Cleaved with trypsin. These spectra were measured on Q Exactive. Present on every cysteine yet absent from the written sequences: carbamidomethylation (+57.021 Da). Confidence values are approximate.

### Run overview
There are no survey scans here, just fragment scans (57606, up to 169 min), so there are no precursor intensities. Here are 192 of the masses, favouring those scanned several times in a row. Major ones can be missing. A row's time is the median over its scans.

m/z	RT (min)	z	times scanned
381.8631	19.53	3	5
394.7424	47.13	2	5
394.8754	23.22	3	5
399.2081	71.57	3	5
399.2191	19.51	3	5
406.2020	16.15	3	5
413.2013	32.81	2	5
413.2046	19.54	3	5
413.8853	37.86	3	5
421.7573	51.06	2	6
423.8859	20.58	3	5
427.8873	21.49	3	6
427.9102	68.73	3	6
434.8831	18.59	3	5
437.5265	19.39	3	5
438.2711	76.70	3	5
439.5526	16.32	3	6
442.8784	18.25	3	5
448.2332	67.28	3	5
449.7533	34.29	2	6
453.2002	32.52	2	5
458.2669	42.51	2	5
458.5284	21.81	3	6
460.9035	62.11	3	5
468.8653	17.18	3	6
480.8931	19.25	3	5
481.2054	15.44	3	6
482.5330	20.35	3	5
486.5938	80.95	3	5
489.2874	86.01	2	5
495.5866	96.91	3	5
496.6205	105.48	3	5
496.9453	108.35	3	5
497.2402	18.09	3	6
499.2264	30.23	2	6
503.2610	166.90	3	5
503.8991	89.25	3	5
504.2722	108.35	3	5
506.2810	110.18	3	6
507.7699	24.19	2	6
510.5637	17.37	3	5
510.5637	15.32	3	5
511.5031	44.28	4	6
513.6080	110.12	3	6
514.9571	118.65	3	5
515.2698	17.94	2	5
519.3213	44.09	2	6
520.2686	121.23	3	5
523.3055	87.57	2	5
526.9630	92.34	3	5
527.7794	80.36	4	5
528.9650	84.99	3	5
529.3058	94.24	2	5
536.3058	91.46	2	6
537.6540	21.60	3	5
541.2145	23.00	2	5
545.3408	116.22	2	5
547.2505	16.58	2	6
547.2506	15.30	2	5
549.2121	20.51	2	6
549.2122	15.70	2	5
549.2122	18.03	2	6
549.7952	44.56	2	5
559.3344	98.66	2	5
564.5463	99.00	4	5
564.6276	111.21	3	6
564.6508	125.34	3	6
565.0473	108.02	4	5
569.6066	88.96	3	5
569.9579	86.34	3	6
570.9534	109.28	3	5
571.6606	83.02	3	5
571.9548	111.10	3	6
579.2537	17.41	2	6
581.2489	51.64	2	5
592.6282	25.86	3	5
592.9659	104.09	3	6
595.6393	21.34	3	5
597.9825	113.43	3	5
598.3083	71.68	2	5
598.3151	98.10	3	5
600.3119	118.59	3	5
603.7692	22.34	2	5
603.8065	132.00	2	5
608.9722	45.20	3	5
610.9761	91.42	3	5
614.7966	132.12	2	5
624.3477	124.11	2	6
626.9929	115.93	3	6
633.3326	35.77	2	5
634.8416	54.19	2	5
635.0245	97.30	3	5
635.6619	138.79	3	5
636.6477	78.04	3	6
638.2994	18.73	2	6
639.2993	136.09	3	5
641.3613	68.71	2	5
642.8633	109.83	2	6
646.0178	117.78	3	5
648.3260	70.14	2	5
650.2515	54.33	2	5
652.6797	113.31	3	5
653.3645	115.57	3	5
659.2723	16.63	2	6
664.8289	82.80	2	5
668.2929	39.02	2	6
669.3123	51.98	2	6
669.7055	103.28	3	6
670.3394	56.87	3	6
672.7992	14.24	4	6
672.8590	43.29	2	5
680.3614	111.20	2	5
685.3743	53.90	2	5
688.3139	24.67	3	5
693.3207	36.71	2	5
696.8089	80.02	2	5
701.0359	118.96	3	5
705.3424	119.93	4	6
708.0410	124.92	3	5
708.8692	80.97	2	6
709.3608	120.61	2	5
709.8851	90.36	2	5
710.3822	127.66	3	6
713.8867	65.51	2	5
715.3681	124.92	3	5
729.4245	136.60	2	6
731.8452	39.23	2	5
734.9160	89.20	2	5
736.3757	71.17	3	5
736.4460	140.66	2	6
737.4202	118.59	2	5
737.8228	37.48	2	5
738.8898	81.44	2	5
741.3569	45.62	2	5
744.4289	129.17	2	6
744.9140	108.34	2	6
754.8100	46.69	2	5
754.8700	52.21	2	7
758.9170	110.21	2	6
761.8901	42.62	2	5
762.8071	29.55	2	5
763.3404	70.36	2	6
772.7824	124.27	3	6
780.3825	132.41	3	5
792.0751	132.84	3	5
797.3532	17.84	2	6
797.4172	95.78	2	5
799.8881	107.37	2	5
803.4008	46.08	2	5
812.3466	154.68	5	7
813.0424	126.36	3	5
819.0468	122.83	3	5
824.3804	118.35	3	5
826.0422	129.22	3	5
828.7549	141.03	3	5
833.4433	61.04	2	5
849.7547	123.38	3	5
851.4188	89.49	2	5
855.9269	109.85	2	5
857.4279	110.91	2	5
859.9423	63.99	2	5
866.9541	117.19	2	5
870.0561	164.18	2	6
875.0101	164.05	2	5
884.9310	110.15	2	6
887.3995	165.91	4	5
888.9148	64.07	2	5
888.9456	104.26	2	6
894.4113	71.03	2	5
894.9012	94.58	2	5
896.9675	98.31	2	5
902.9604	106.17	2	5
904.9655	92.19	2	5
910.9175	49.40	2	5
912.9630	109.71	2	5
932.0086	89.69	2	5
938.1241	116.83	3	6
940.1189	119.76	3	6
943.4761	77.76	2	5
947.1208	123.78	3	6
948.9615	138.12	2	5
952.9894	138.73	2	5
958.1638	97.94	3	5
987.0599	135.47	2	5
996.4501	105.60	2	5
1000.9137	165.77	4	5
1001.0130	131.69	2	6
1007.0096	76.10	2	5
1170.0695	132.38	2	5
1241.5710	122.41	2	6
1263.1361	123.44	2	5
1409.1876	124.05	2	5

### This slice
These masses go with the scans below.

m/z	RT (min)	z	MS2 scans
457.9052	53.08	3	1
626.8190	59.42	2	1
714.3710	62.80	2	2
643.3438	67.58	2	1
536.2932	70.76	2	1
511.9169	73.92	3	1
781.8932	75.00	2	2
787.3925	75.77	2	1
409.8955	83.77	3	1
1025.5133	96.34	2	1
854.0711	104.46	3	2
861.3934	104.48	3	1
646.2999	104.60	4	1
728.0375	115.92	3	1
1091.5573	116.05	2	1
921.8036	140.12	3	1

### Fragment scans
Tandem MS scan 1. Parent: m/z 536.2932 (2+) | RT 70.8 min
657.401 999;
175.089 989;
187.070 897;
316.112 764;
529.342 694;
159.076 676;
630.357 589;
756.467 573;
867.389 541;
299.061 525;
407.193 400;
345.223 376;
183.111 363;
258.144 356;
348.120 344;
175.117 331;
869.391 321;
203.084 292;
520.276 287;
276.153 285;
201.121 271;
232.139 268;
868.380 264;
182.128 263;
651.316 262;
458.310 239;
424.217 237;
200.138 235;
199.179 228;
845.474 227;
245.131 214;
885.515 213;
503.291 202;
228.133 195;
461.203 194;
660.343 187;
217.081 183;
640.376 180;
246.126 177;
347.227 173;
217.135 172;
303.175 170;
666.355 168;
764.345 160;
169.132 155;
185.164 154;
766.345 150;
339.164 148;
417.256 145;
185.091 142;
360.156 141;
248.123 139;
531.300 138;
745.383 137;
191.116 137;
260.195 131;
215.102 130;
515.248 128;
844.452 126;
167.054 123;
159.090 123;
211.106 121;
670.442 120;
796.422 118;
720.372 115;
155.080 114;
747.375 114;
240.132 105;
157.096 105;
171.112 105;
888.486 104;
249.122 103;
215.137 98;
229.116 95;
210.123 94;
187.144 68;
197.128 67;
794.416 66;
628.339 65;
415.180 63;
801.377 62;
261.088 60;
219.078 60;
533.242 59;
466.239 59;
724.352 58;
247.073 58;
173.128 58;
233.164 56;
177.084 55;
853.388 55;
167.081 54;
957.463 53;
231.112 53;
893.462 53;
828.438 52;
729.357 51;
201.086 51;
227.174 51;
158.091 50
Sequences that fit:
- DAEVQAILGR, 99%
Fragment assignments: 158.09 y1-NH3, 159.08 a2, 175.12 y1, 187.07 b2, 232.14 y2, 316.11 b3, 345.22 y3, 415.18 b4, 458.31 y4, 529.34 y5, 640.38 y6-NH3, 657.40 y6, 756.47 y7, 885.52 y8

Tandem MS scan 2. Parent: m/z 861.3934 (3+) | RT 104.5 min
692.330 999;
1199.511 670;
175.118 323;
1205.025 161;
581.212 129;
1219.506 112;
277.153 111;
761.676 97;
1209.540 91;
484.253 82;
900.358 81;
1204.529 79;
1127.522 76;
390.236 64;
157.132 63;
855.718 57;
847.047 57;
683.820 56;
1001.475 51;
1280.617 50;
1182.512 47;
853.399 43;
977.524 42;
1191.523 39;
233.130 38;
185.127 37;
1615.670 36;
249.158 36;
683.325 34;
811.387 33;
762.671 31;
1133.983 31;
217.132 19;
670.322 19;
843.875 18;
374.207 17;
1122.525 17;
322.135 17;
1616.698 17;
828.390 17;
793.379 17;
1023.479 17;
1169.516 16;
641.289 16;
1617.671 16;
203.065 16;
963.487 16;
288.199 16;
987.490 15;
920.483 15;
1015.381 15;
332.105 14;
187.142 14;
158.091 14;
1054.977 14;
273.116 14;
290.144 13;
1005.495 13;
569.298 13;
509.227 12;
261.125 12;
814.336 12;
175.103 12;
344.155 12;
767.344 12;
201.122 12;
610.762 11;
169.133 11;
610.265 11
Sequences that fit:
- ALDSGDYLLNDPFGDRFTTTADR and a sodium ion in place of a proton (+21.982 Da), position not fixed by the fragments, 40%
Fragment assignments: 157.13 a2, 158.09 y1-NH3, 175.12 y1, 185.13 b2, 249.16 int(YL-CO), 273.12 y2-NH3, 277.15 int(YL), 290.14 y2, 322.14 b3, 344.16 y3-NH3, 390.24 int(YLL), 484.25 y8++, 581.21 b6, 683.33 y12-H2O++, 683.82 y12-NH3++, 692.33 y12++, 793.38 y7-H2O, 811.39 y7, 855.72 parent-NH3+++, 1001.48 y17++, 1199.51 b11, 1204.53 b22++, 1205.03 b22++ isotope, 1615.67 b15

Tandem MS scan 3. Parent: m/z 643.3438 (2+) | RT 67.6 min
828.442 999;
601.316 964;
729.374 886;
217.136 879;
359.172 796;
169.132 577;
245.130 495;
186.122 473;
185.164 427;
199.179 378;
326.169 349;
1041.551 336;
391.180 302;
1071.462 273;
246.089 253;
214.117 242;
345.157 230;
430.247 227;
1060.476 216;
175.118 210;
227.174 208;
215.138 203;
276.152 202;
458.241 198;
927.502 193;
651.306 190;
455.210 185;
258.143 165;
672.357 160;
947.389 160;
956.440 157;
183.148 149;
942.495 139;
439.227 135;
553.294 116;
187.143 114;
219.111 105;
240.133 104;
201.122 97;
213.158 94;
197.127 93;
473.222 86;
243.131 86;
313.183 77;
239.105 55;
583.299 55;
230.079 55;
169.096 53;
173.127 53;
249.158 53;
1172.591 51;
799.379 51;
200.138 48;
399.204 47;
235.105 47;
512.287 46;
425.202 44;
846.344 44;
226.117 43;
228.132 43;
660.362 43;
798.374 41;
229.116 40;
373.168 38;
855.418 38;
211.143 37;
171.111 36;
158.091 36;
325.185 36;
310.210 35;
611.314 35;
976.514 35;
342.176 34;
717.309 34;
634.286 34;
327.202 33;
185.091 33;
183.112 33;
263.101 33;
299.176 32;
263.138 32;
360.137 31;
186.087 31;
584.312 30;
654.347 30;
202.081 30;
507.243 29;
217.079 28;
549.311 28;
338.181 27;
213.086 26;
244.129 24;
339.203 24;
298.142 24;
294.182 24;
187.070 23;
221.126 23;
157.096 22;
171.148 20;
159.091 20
Sequences that fit:
- IMNVVGAPIDEK, 99%
Fragment assignments: 157.10 int(VG), 169.10 int(AP), 183.15 int(PI-CO), 186.12 int(NV-CO), 201.12 int(ID-CO), 211.14 int(PI), 214.12 int(NV), 217.14 a2, 226.12 int(GAP), 228.13 int(VGA), 229.12 int(ID), 245.13 b2, 246.09 int(MN), 258.14 y2-H2O, 276.15 y2, 313.18 int(NVV), 325.19 int(VGAP), 326.17 int(PID), 327.20 int(VVGA), 339.20 int(GAPI), 345.16 int(MNV), 359.17 b3, 373.17 y3-H2O, 391.18 y3, 430.25 a4, 455.21 int(PIDE), 458.24 b4, 601.32 y5, 654.35 y6-H2O, 672.36 y6, 729.37 y7, 828.44 y8, 927.50 y9, 1041.55 y10, 1172.59 y11

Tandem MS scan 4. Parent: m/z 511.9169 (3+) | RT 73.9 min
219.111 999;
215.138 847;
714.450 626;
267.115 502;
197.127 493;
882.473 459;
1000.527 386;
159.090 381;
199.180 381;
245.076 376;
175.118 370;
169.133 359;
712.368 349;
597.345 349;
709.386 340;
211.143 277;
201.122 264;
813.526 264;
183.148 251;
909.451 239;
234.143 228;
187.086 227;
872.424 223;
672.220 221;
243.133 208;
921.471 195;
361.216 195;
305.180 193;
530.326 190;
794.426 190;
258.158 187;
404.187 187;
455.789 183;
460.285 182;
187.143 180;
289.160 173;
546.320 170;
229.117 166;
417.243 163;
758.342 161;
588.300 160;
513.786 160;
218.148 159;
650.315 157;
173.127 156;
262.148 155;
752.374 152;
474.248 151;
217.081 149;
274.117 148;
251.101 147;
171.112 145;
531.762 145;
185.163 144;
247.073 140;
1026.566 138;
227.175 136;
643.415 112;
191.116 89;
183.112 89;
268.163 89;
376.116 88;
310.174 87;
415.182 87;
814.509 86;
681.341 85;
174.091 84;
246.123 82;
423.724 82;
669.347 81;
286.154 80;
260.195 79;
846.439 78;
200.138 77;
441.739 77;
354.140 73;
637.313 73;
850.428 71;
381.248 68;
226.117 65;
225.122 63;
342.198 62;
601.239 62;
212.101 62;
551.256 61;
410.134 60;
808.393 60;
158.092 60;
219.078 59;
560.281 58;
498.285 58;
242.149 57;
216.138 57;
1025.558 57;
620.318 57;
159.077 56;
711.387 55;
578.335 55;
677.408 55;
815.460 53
Sequences that fit:
- YMDELGIDHVVSR, 99%
Fragment assignments: 158.09 y1-NH3, 175.12 y1, 262.15 y2, 267.12 a2, 361.22 y3, 410.13 b3, 441.74 y8++, 460.29 y4, 498.29 y9++, 597.35 y5, 620.32 y11++, 712.37 y6, 882.47 y8

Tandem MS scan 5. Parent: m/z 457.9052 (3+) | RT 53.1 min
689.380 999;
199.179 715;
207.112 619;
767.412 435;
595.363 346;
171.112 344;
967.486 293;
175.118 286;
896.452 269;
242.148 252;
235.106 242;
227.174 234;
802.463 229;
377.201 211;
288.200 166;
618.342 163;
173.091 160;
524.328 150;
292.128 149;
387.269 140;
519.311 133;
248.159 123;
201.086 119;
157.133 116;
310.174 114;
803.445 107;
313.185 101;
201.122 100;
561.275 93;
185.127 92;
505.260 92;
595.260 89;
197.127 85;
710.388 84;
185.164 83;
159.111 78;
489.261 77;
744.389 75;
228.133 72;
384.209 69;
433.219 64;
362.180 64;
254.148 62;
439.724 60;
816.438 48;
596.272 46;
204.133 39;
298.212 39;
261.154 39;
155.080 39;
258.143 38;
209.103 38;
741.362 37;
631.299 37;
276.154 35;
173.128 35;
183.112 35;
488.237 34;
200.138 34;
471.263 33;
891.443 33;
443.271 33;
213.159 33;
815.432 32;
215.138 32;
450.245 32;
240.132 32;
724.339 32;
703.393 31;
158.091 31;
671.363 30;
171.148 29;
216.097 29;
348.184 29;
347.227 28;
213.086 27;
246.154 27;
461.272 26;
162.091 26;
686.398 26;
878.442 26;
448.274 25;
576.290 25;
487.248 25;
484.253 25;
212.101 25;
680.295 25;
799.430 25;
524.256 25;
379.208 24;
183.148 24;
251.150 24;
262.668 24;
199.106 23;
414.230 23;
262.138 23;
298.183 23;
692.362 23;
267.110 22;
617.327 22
Sequences that fit:
- YAGLAEGDAHVIR, 99%
Fragment assignments: 158.09 y1-NH3, 175.12 y1, 207.11 a2, 235.11 b2, 242.15 int(AGL), 262.67 y4++, 288.20 y2, 292.13 b3, 298.18 y5++, 313.19 int(AGLA), 384.21 y7++, 387.27 y3, 439.72 y8-H2O++, 484.25 y9++, 524.33 y4, 595.36 y5, 710.39 y6, 767.41 y7, 878.44 y8-H2O, 896.45 y8, 967.49 y9

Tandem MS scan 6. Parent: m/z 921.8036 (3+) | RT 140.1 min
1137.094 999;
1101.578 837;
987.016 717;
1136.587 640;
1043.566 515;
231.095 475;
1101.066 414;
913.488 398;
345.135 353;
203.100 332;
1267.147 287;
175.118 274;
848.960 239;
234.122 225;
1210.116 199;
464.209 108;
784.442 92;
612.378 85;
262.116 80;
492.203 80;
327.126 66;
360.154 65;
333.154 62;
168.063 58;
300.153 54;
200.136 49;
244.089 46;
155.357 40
Sequences that fit:
- TENFADLFEESLQQIETRPGAIVR, 90%
Fragment assignments: 175.12 y1, 203.10 a2, 231.10 b2, 234.12 int(NF-CO), 244.09 int(EN), 262.12 int(NF), 300.15 int(ADL), 327.13 b3-H2O, 333.15 int(NFA), 345.14 b3, 464.21 a4, 492.20 b4, 612.38 y6, 784.44 y14++, 848.96 y15++, 913.49 y16++, 987.02 y17++, 1043.57 y18++, 1101.07 y19++, 1136.59 y20++, 1137.09 y20++ isotope, 1210.12 y21++, 1267.15 y22++

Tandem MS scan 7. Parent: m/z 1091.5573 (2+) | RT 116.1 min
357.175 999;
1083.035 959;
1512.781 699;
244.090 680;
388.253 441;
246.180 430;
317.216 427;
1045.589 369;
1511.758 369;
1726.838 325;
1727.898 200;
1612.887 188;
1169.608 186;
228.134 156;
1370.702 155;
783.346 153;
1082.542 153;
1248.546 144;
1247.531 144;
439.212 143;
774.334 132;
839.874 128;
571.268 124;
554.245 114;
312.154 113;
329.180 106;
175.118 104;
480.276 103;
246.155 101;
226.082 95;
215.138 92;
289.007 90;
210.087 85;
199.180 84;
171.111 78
Sequences that fit:
- QDIVDVAASNPDFSTLVAAVK with a sodium ion in place of a proton (+21.982 Da) (unlocalised), 90%
Fragment assignments: 171.11 int(VA), 215.14 int(TL), 226.08 b2-H2O, 244.09 b2, 246.18 y2, 317.22 y3, 329.18 a3, 357.18 b3, 388.25 y4, 439.21 b4-NH3, 554.25 b5-NH3, 571.27 b5, 1082.54 parent-H2O++, 1083.04 parent-NH3++, 1169.61 y11, 1247.53 b12, 1370.70 y13, 1512.78 y15, 1726.84 y17

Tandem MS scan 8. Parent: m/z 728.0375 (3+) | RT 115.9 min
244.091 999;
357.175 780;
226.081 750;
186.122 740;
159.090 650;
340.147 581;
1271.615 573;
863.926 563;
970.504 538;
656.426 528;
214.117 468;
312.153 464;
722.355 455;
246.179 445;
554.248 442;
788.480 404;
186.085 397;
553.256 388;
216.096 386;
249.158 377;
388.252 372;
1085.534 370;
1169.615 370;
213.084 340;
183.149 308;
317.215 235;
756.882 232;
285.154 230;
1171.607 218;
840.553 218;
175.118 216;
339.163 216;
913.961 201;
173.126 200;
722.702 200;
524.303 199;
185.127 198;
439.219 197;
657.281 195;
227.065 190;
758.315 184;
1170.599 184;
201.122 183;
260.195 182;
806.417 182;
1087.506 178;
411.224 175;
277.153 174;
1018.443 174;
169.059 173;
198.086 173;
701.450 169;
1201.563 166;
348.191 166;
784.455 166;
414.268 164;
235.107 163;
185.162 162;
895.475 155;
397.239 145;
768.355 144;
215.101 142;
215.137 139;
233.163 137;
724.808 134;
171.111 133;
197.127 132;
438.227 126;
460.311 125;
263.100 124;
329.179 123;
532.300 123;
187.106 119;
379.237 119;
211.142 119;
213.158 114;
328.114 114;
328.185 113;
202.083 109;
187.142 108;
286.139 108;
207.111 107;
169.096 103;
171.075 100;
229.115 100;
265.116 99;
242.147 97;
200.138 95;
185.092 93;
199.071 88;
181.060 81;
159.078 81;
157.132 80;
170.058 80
The same neutral mass as scan 7, in a different charge state and at about the same time. Shared peaks include scan 7's b2, b3, y2, y3, y4 and y11.
Sequences that fit:
- QDIVDVAASNPDFSTLVAAVK with a sodium ion in place of a proton (+21.982 Da); the site is not settled, 90%
Fragment assignments: 171.11 int(VA), 185.16 int(IV-CO), 187.11 int(VD-CO), 187.14 int(TL-CO), 197.13 int(TL-H2O), 201.12 int(DI-CO), 207.11 int(FS-CO), 213.16 int(IV), 215.10 int(VD), 215.14 int(TL), 216.10 a2, 226.08 b2-H2O, 227.07 b2-NH3, 229.12 int(DI), 235.11 int(FS), 242.15 int(VAA), 244.09 b2, 246.18 y2, 286.14 int(DVA), 317.22 y3, 328.19 int(DIV), 329.18 a3, 339.16 b3-H2O, 340.15 b3-NH3, 357.18 b3, 388.25 y4, 438.23 b4-H2O, 439.22 b4-NH3, 553.26 b5-H2O, 554.25 b5-NH3, 701.45 y7, 722.36 parent-NH3+++, 756.88 y15++, 788.48 y8, 806.42 y16++, 863.93 y17++, 1169.62 y11

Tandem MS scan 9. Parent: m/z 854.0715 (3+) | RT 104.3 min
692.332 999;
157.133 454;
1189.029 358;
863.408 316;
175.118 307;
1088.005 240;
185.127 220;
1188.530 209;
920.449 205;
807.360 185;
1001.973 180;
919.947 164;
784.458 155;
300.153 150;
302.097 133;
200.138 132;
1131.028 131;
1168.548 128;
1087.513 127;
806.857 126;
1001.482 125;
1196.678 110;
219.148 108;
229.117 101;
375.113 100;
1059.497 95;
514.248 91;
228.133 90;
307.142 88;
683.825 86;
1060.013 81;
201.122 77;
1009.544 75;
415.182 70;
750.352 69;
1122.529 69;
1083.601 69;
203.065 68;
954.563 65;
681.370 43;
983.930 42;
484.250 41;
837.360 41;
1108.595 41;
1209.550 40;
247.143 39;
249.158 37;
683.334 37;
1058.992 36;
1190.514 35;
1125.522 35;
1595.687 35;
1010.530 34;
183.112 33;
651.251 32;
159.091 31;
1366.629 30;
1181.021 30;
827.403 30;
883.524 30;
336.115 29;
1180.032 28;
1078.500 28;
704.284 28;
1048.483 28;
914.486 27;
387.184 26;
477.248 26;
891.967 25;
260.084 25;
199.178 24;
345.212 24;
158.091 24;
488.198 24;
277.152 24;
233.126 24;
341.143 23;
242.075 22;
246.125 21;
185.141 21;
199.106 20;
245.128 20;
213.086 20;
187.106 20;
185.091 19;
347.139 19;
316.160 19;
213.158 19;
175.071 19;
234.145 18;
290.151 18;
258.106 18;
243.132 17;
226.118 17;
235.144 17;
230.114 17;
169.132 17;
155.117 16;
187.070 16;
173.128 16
Sequences that fit:
- ALDSGDYLLNDPFGDRFTTTADR, 99%
Fragment assignments: 157.13 a2, 158.09 y1-NH3, 175.07 int(DS-CO), 175.12 y1, 185.09 int(DP-CO), 185.13 b2, 187.07 int(AD), 200.14 int(LN-CO), 201.12 int(LD-CO), 203.07 int(DS), 213.09 int(DP), 228.13 int(LN), 229.12 int(LD), 242.08 int(DSG-H2O), 245.13 int(PF), 249.16 int(YL-CO), 260.08 int(DSG), 277.15 int(YL), 300.15 b3, 336.12 int(GDY), 375.11 int(DSGD), 387.18 b4, 484.25 y8++, 683.33 y12-H2O++, 683.83 y12-NH3++, 692.33 y12++, 704.28 b7-H2O, 806.86 y14++, 807.36 y14++ isotope, 863.41 y15++, 919.95 y16++, 920.45 y16++ isotope, 1001.48 y17++, 1058.99 y18++, 1078.50 y19-H2O++, 1087.51 y19++, 1088.01 y19++ isotope, 1131.03 y20++, 1180.03 y21-NH3++, 1188.53 y21++, 1189.03 y21++ isotope, 1366.63 y12-NH3, 1595.69 y14-NH3

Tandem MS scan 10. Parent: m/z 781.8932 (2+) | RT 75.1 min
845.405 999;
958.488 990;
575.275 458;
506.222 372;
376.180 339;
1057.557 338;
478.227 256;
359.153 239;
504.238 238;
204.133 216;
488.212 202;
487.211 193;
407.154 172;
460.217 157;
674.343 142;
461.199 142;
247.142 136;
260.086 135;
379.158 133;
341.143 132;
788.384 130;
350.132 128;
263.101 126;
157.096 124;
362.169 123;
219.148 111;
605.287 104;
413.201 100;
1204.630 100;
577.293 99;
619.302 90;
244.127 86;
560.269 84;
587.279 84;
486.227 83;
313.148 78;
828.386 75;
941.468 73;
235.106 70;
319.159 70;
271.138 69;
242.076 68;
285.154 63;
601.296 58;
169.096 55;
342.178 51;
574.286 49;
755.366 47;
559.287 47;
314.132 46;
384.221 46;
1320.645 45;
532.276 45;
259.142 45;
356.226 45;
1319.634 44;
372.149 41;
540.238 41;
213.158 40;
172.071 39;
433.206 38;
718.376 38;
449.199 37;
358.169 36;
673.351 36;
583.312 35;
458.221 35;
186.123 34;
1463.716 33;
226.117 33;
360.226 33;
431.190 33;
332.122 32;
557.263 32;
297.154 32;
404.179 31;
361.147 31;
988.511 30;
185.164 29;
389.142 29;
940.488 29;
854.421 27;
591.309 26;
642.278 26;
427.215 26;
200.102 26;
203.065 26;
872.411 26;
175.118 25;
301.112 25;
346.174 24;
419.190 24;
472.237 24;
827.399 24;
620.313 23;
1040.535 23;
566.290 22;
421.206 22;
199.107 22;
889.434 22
Sequences that fit:
- VGSDFVLGNVAQGDGK, 99%
Fragment assignments: 157.10 b2, 172.07 int(GN), 185.16 int(VL-CO), 186.12 y2-H2O, 200.10 int(AQ), 203.07 int(SD), 204.13 y2, 213.16 int(VL), 219.15 int(FV-CO), 226.12 b3-H2O, 235.11 int(DF-CO), 242.08 int(GSD-H2O), 244.13 b3, 247.14 int(FV), 260.09 int(GSD), 263.10 int(DF), 271.14 int(GNV), 285.15 int(LGN), 301.11 int(QGD), 319.16 y3, 332.12 int(SDF-H2O), 341.14 b4-H2O, 342.18 int(GNVA), 350.13 int(SDF), 358.17 y4-H2O, 359.15 b4, 360.23 int(FVL), 362.17 int(DFV), 372.15 int(AQGD), 376.18 y4, 384.22 int(VLGN), 407.15 int(GSDF), 449.20 int(SDFV), 478.23 a5, 486.23 y5-H2O, 487.21 y5-NH3, 488.21 b5-H2O, 504.24 y5, 506.22 b5, 557.26 y6-H2O, 575.28 y6, 577.29 a6, 587.28 b6-H2O, 605.29 b6, 674.34 y7, 718.38 b7, 788.38 y8, 827.40 y9-H2O, 828.39 y9-NH3, 845.41 y9, 872.41 b9-NH3, 889.43 b9, 940.49 y10-H2O, 941.47 y10-NH3, 958.49 y10, 988.51 b10, 1040.54 y11-NH3, 1057.56 y11, 1204.63 y12, 1463.72 y15

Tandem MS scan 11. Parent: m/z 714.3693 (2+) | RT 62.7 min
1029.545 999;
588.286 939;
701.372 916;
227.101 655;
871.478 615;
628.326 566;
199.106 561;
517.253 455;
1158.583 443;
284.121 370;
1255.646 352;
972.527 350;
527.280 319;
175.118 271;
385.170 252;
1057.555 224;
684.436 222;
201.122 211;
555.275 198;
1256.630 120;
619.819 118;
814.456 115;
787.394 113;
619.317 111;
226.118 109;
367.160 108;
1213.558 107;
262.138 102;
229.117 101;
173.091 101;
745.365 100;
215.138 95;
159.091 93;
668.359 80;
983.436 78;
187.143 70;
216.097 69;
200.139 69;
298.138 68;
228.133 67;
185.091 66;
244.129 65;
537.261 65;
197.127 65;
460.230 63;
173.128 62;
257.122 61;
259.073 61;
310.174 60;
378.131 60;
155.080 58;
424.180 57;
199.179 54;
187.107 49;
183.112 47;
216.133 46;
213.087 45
Sequences that fit:
- TAPEGTGIIAGGPMR, 99%
Fragment assignments: 155.08 b2-H2O, 173.09 b2, 175.12 y1, 199.11 int(PE-CO), 216.10 int(GTG), 227.10 int(PE), 284.12 int(PEG), 298.14 int(APE), 385.17 int(PEGT), 460.23 y4, 517.25 y5, 555.28 int(PEGTGI), 588.29 y6, 619.32 y13-H2O++, 619.82 y13-H2O++ isotope, 628.33 y13++, 701.37 y7, 814.46 y8, 871.48 y9, 972.53 y10, 1029.55 y11, 1158.58 y12, 1255.65 y13

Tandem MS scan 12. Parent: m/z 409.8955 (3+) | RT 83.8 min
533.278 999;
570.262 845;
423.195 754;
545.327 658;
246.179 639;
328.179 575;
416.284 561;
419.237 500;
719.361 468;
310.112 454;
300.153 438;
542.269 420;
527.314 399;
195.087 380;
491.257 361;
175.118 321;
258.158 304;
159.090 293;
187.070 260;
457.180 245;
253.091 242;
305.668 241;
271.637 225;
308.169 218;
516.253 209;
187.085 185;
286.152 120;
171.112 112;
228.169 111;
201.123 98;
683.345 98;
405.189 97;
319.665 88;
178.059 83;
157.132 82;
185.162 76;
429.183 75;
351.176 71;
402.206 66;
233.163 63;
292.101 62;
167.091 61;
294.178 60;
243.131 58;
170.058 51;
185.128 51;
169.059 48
Sequences that fit:
- LGHDFIEGLVK, 95%
Fragment assignments: 171.11 b2, 228.17 y2-H2O, 246.18 y2, 300.15 int(IEG), 308.17 b3, 310.11 int(GHD), 405.19 b4-H2O, 416.28 y4, 423.20 b4, 457.18 int(GHDF), 527.31 y5-H2O, 542.27 a5, 545.33 y5, 570.26 b5, 683.35 b6

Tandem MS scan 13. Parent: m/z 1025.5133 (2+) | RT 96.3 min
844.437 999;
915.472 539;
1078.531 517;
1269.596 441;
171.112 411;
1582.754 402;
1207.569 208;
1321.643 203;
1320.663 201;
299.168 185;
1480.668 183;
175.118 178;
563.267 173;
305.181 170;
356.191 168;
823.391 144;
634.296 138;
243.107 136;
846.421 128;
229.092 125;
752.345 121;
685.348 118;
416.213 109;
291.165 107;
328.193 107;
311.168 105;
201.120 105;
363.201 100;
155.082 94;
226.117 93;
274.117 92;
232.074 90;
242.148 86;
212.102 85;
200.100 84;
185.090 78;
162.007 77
Sequences that fit:
- LGQGLTCLEYAPLAEETGK, 99%
Fragment assignments: 171.11 b2, 243.11 int(GQG), 299.17 b3, 305.18 y3, 328.19 a4, 356.19 b4, 416.21 y4-H2O, 563.27 y5, 634.30 y6, 844.44 y8, 915.47 y9, 1078.53 y10, 1207.57 y11, 1320.66 y12, 1480.67 y13

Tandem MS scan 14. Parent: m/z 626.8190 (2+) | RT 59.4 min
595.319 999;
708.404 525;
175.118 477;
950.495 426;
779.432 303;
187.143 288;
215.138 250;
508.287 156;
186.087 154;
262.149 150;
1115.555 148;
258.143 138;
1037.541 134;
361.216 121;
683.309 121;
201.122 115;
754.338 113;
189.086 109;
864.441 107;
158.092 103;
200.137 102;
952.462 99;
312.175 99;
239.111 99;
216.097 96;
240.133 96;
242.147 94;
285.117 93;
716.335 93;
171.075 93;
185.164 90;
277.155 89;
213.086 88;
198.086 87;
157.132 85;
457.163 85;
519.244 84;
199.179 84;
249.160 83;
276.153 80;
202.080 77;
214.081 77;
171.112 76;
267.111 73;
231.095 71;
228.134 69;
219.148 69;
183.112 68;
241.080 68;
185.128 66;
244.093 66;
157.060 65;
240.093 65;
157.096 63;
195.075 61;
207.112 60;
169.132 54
Sequences that fit:
- AGSSGNAISFVSR, 99%
Fragment assignments: 157.13 int(AI-CO), 158.09 y1-NH3, 175.12 y1, 183.11 int(IS-H2O), 185.13 int(AI), 186.09 int(NA), 198.09 b3-H2O, 201.12 int(IS), 216.10 b3, 262.15 y2, 285.12 b4-H2O, 361.22 y3, 457.16 b6-NH3, 508.29 y4, 595.32 y5, 708.40 y6, 779.43 y7, 950.50 y9, 1037.54 y10

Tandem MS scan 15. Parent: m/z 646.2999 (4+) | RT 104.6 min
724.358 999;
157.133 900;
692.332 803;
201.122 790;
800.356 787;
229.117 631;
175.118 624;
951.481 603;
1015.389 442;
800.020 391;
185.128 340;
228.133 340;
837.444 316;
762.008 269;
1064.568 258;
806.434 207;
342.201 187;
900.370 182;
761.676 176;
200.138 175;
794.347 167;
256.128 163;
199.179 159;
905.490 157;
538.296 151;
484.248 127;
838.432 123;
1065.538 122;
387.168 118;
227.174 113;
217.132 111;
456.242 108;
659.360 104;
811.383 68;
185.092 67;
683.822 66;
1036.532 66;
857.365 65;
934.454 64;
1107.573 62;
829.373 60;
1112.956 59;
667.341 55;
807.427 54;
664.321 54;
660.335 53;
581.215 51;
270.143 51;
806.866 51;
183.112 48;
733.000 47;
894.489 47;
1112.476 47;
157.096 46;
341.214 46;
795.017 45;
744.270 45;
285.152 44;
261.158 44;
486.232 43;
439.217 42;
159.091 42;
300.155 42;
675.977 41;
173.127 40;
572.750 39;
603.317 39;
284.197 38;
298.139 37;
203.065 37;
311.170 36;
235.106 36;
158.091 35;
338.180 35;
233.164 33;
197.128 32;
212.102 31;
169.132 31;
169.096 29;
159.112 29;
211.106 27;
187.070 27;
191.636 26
Relative to scan 9, the neutral mass is about 21.98 Da heavier. The peaks in common include scan 9's b2, b3, y1, y8++, y12++ and y14++.
Sequences that fit:
- ALDSGDYLLNDPFGDRFTTTADR + a sodium ion in place of a proton (+21.982 Da) (site open), 90%
Fragment assignments: 157.13 a2, 158.09 y1-NH3, 175.12 y1, 185.13 b2, 300.16 b3, 341.21 int(LLN), 456.24 int(LLND), 484.25 y8++, 581.22 b6, 664.32 y6, 683.82 y12-NH3++, 692.33 y12++, 744.27 b7, 761.68 y20+++, 762.01 y20+++ isotope, 800.02 y21+++, 800.36 y21+++ isotope, 806.87 y14++, 811.38 y7, 857.37 b8

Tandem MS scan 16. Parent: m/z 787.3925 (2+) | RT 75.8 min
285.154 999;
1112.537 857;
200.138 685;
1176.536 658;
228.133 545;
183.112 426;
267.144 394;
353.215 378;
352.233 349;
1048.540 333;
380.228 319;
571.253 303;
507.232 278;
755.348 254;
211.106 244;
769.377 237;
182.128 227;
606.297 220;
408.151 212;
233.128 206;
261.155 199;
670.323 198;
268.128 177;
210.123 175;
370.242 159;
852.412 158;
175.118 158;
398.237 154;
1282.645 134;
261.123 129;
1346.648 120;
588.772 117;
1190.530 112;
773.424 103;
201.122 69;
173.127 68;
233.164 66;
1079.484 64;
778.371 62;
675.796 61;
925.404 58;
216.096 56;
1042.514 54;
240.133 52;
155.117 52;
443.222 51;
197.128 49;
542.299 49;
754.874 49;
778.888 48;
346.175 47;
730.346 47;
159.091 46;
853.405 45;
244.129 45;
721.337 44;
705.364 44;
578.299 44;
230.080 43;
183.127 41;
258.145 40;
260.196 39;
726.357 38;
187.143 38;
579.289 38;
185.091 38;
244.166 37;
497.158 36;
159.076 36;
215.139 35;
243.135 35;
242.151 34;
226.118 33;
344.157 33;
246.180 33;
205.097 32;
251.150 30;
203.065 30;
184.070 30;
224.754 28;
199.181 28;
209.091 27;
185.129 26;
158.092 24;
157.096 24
Sequences that fit:
- QVGIPYM[Oxidation]VVYM[Oxidation]NK, 99%
Fragment assignments: 157.10 int(VG), 200.14 a2, 210.12 b2-H2O, 211.11 b2-NH3, 228.13 b2, 233.13 int(PY-CO), 244.13 y2-NH3, 261.12 int(PY), 261.16 y2, 267.14 b3-H2O, 268.13 b3-NH3, 285.15 b3, 346.18 int(M[Oxidation]VV), 370.24 a4, 380.23 b4-H2O, 398.24 b4, 571.25 y4, 588.77 y9++, 606.30 int(PYM[Oxidation]VV), 670.32 y5, 1079.48 y8, 1112.54 y9-CH4SO, 1176.54 y9, 1282.65 y11-CH4SO, 1346.65 y11

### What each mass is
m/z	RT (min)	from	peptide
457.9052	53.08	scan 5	YAGLAEGDAHVIR
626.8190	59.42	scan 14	AGSSGNAISFVSR
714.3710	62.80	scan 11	TAPEGTGIIAGGPMR
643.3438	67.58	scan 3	IMNVVGAPIDEK
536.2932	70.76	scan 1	DAEVQAILGR
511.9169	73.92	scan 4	YMDELGIDHVVSR
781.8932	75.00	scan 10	VGSDFVLGNVAQGDGK
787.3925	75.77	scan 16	QVGIPYM[Oxidation]VVYM[Oxidation]NK
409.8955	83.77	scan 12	LGHDFIEGLVK
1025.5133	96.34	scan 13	LGQGLTCLEYAPLAEETGK
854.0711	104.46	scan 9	ALDSGDYLLNDPFGDRFTTTADR
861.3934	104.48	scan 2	ALDSGDYLLNDPFGDRFTTTADR and a sodium ion in place of a proton (+21.982 Da), position not fixed by the fragments (only a guess)
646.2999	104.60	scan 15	ALDSGDYLLNDPFGDRFTTTADR + a sodium ion in place of a proton (+21.982 Da) (site open)
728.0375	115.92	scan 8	QDIVDVAASNPDFSTLVAAVK and a sodium ion in place of a proton (+21.982 Da), position not fixed by the fragments
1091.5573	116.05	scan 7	QDIVDVAASNPDFSTLVAAVK + a sodium ion in place of a proton (+21.982 Da) (site open)
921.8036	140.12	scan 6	TENFADLFEESLQQIETRPGAIVR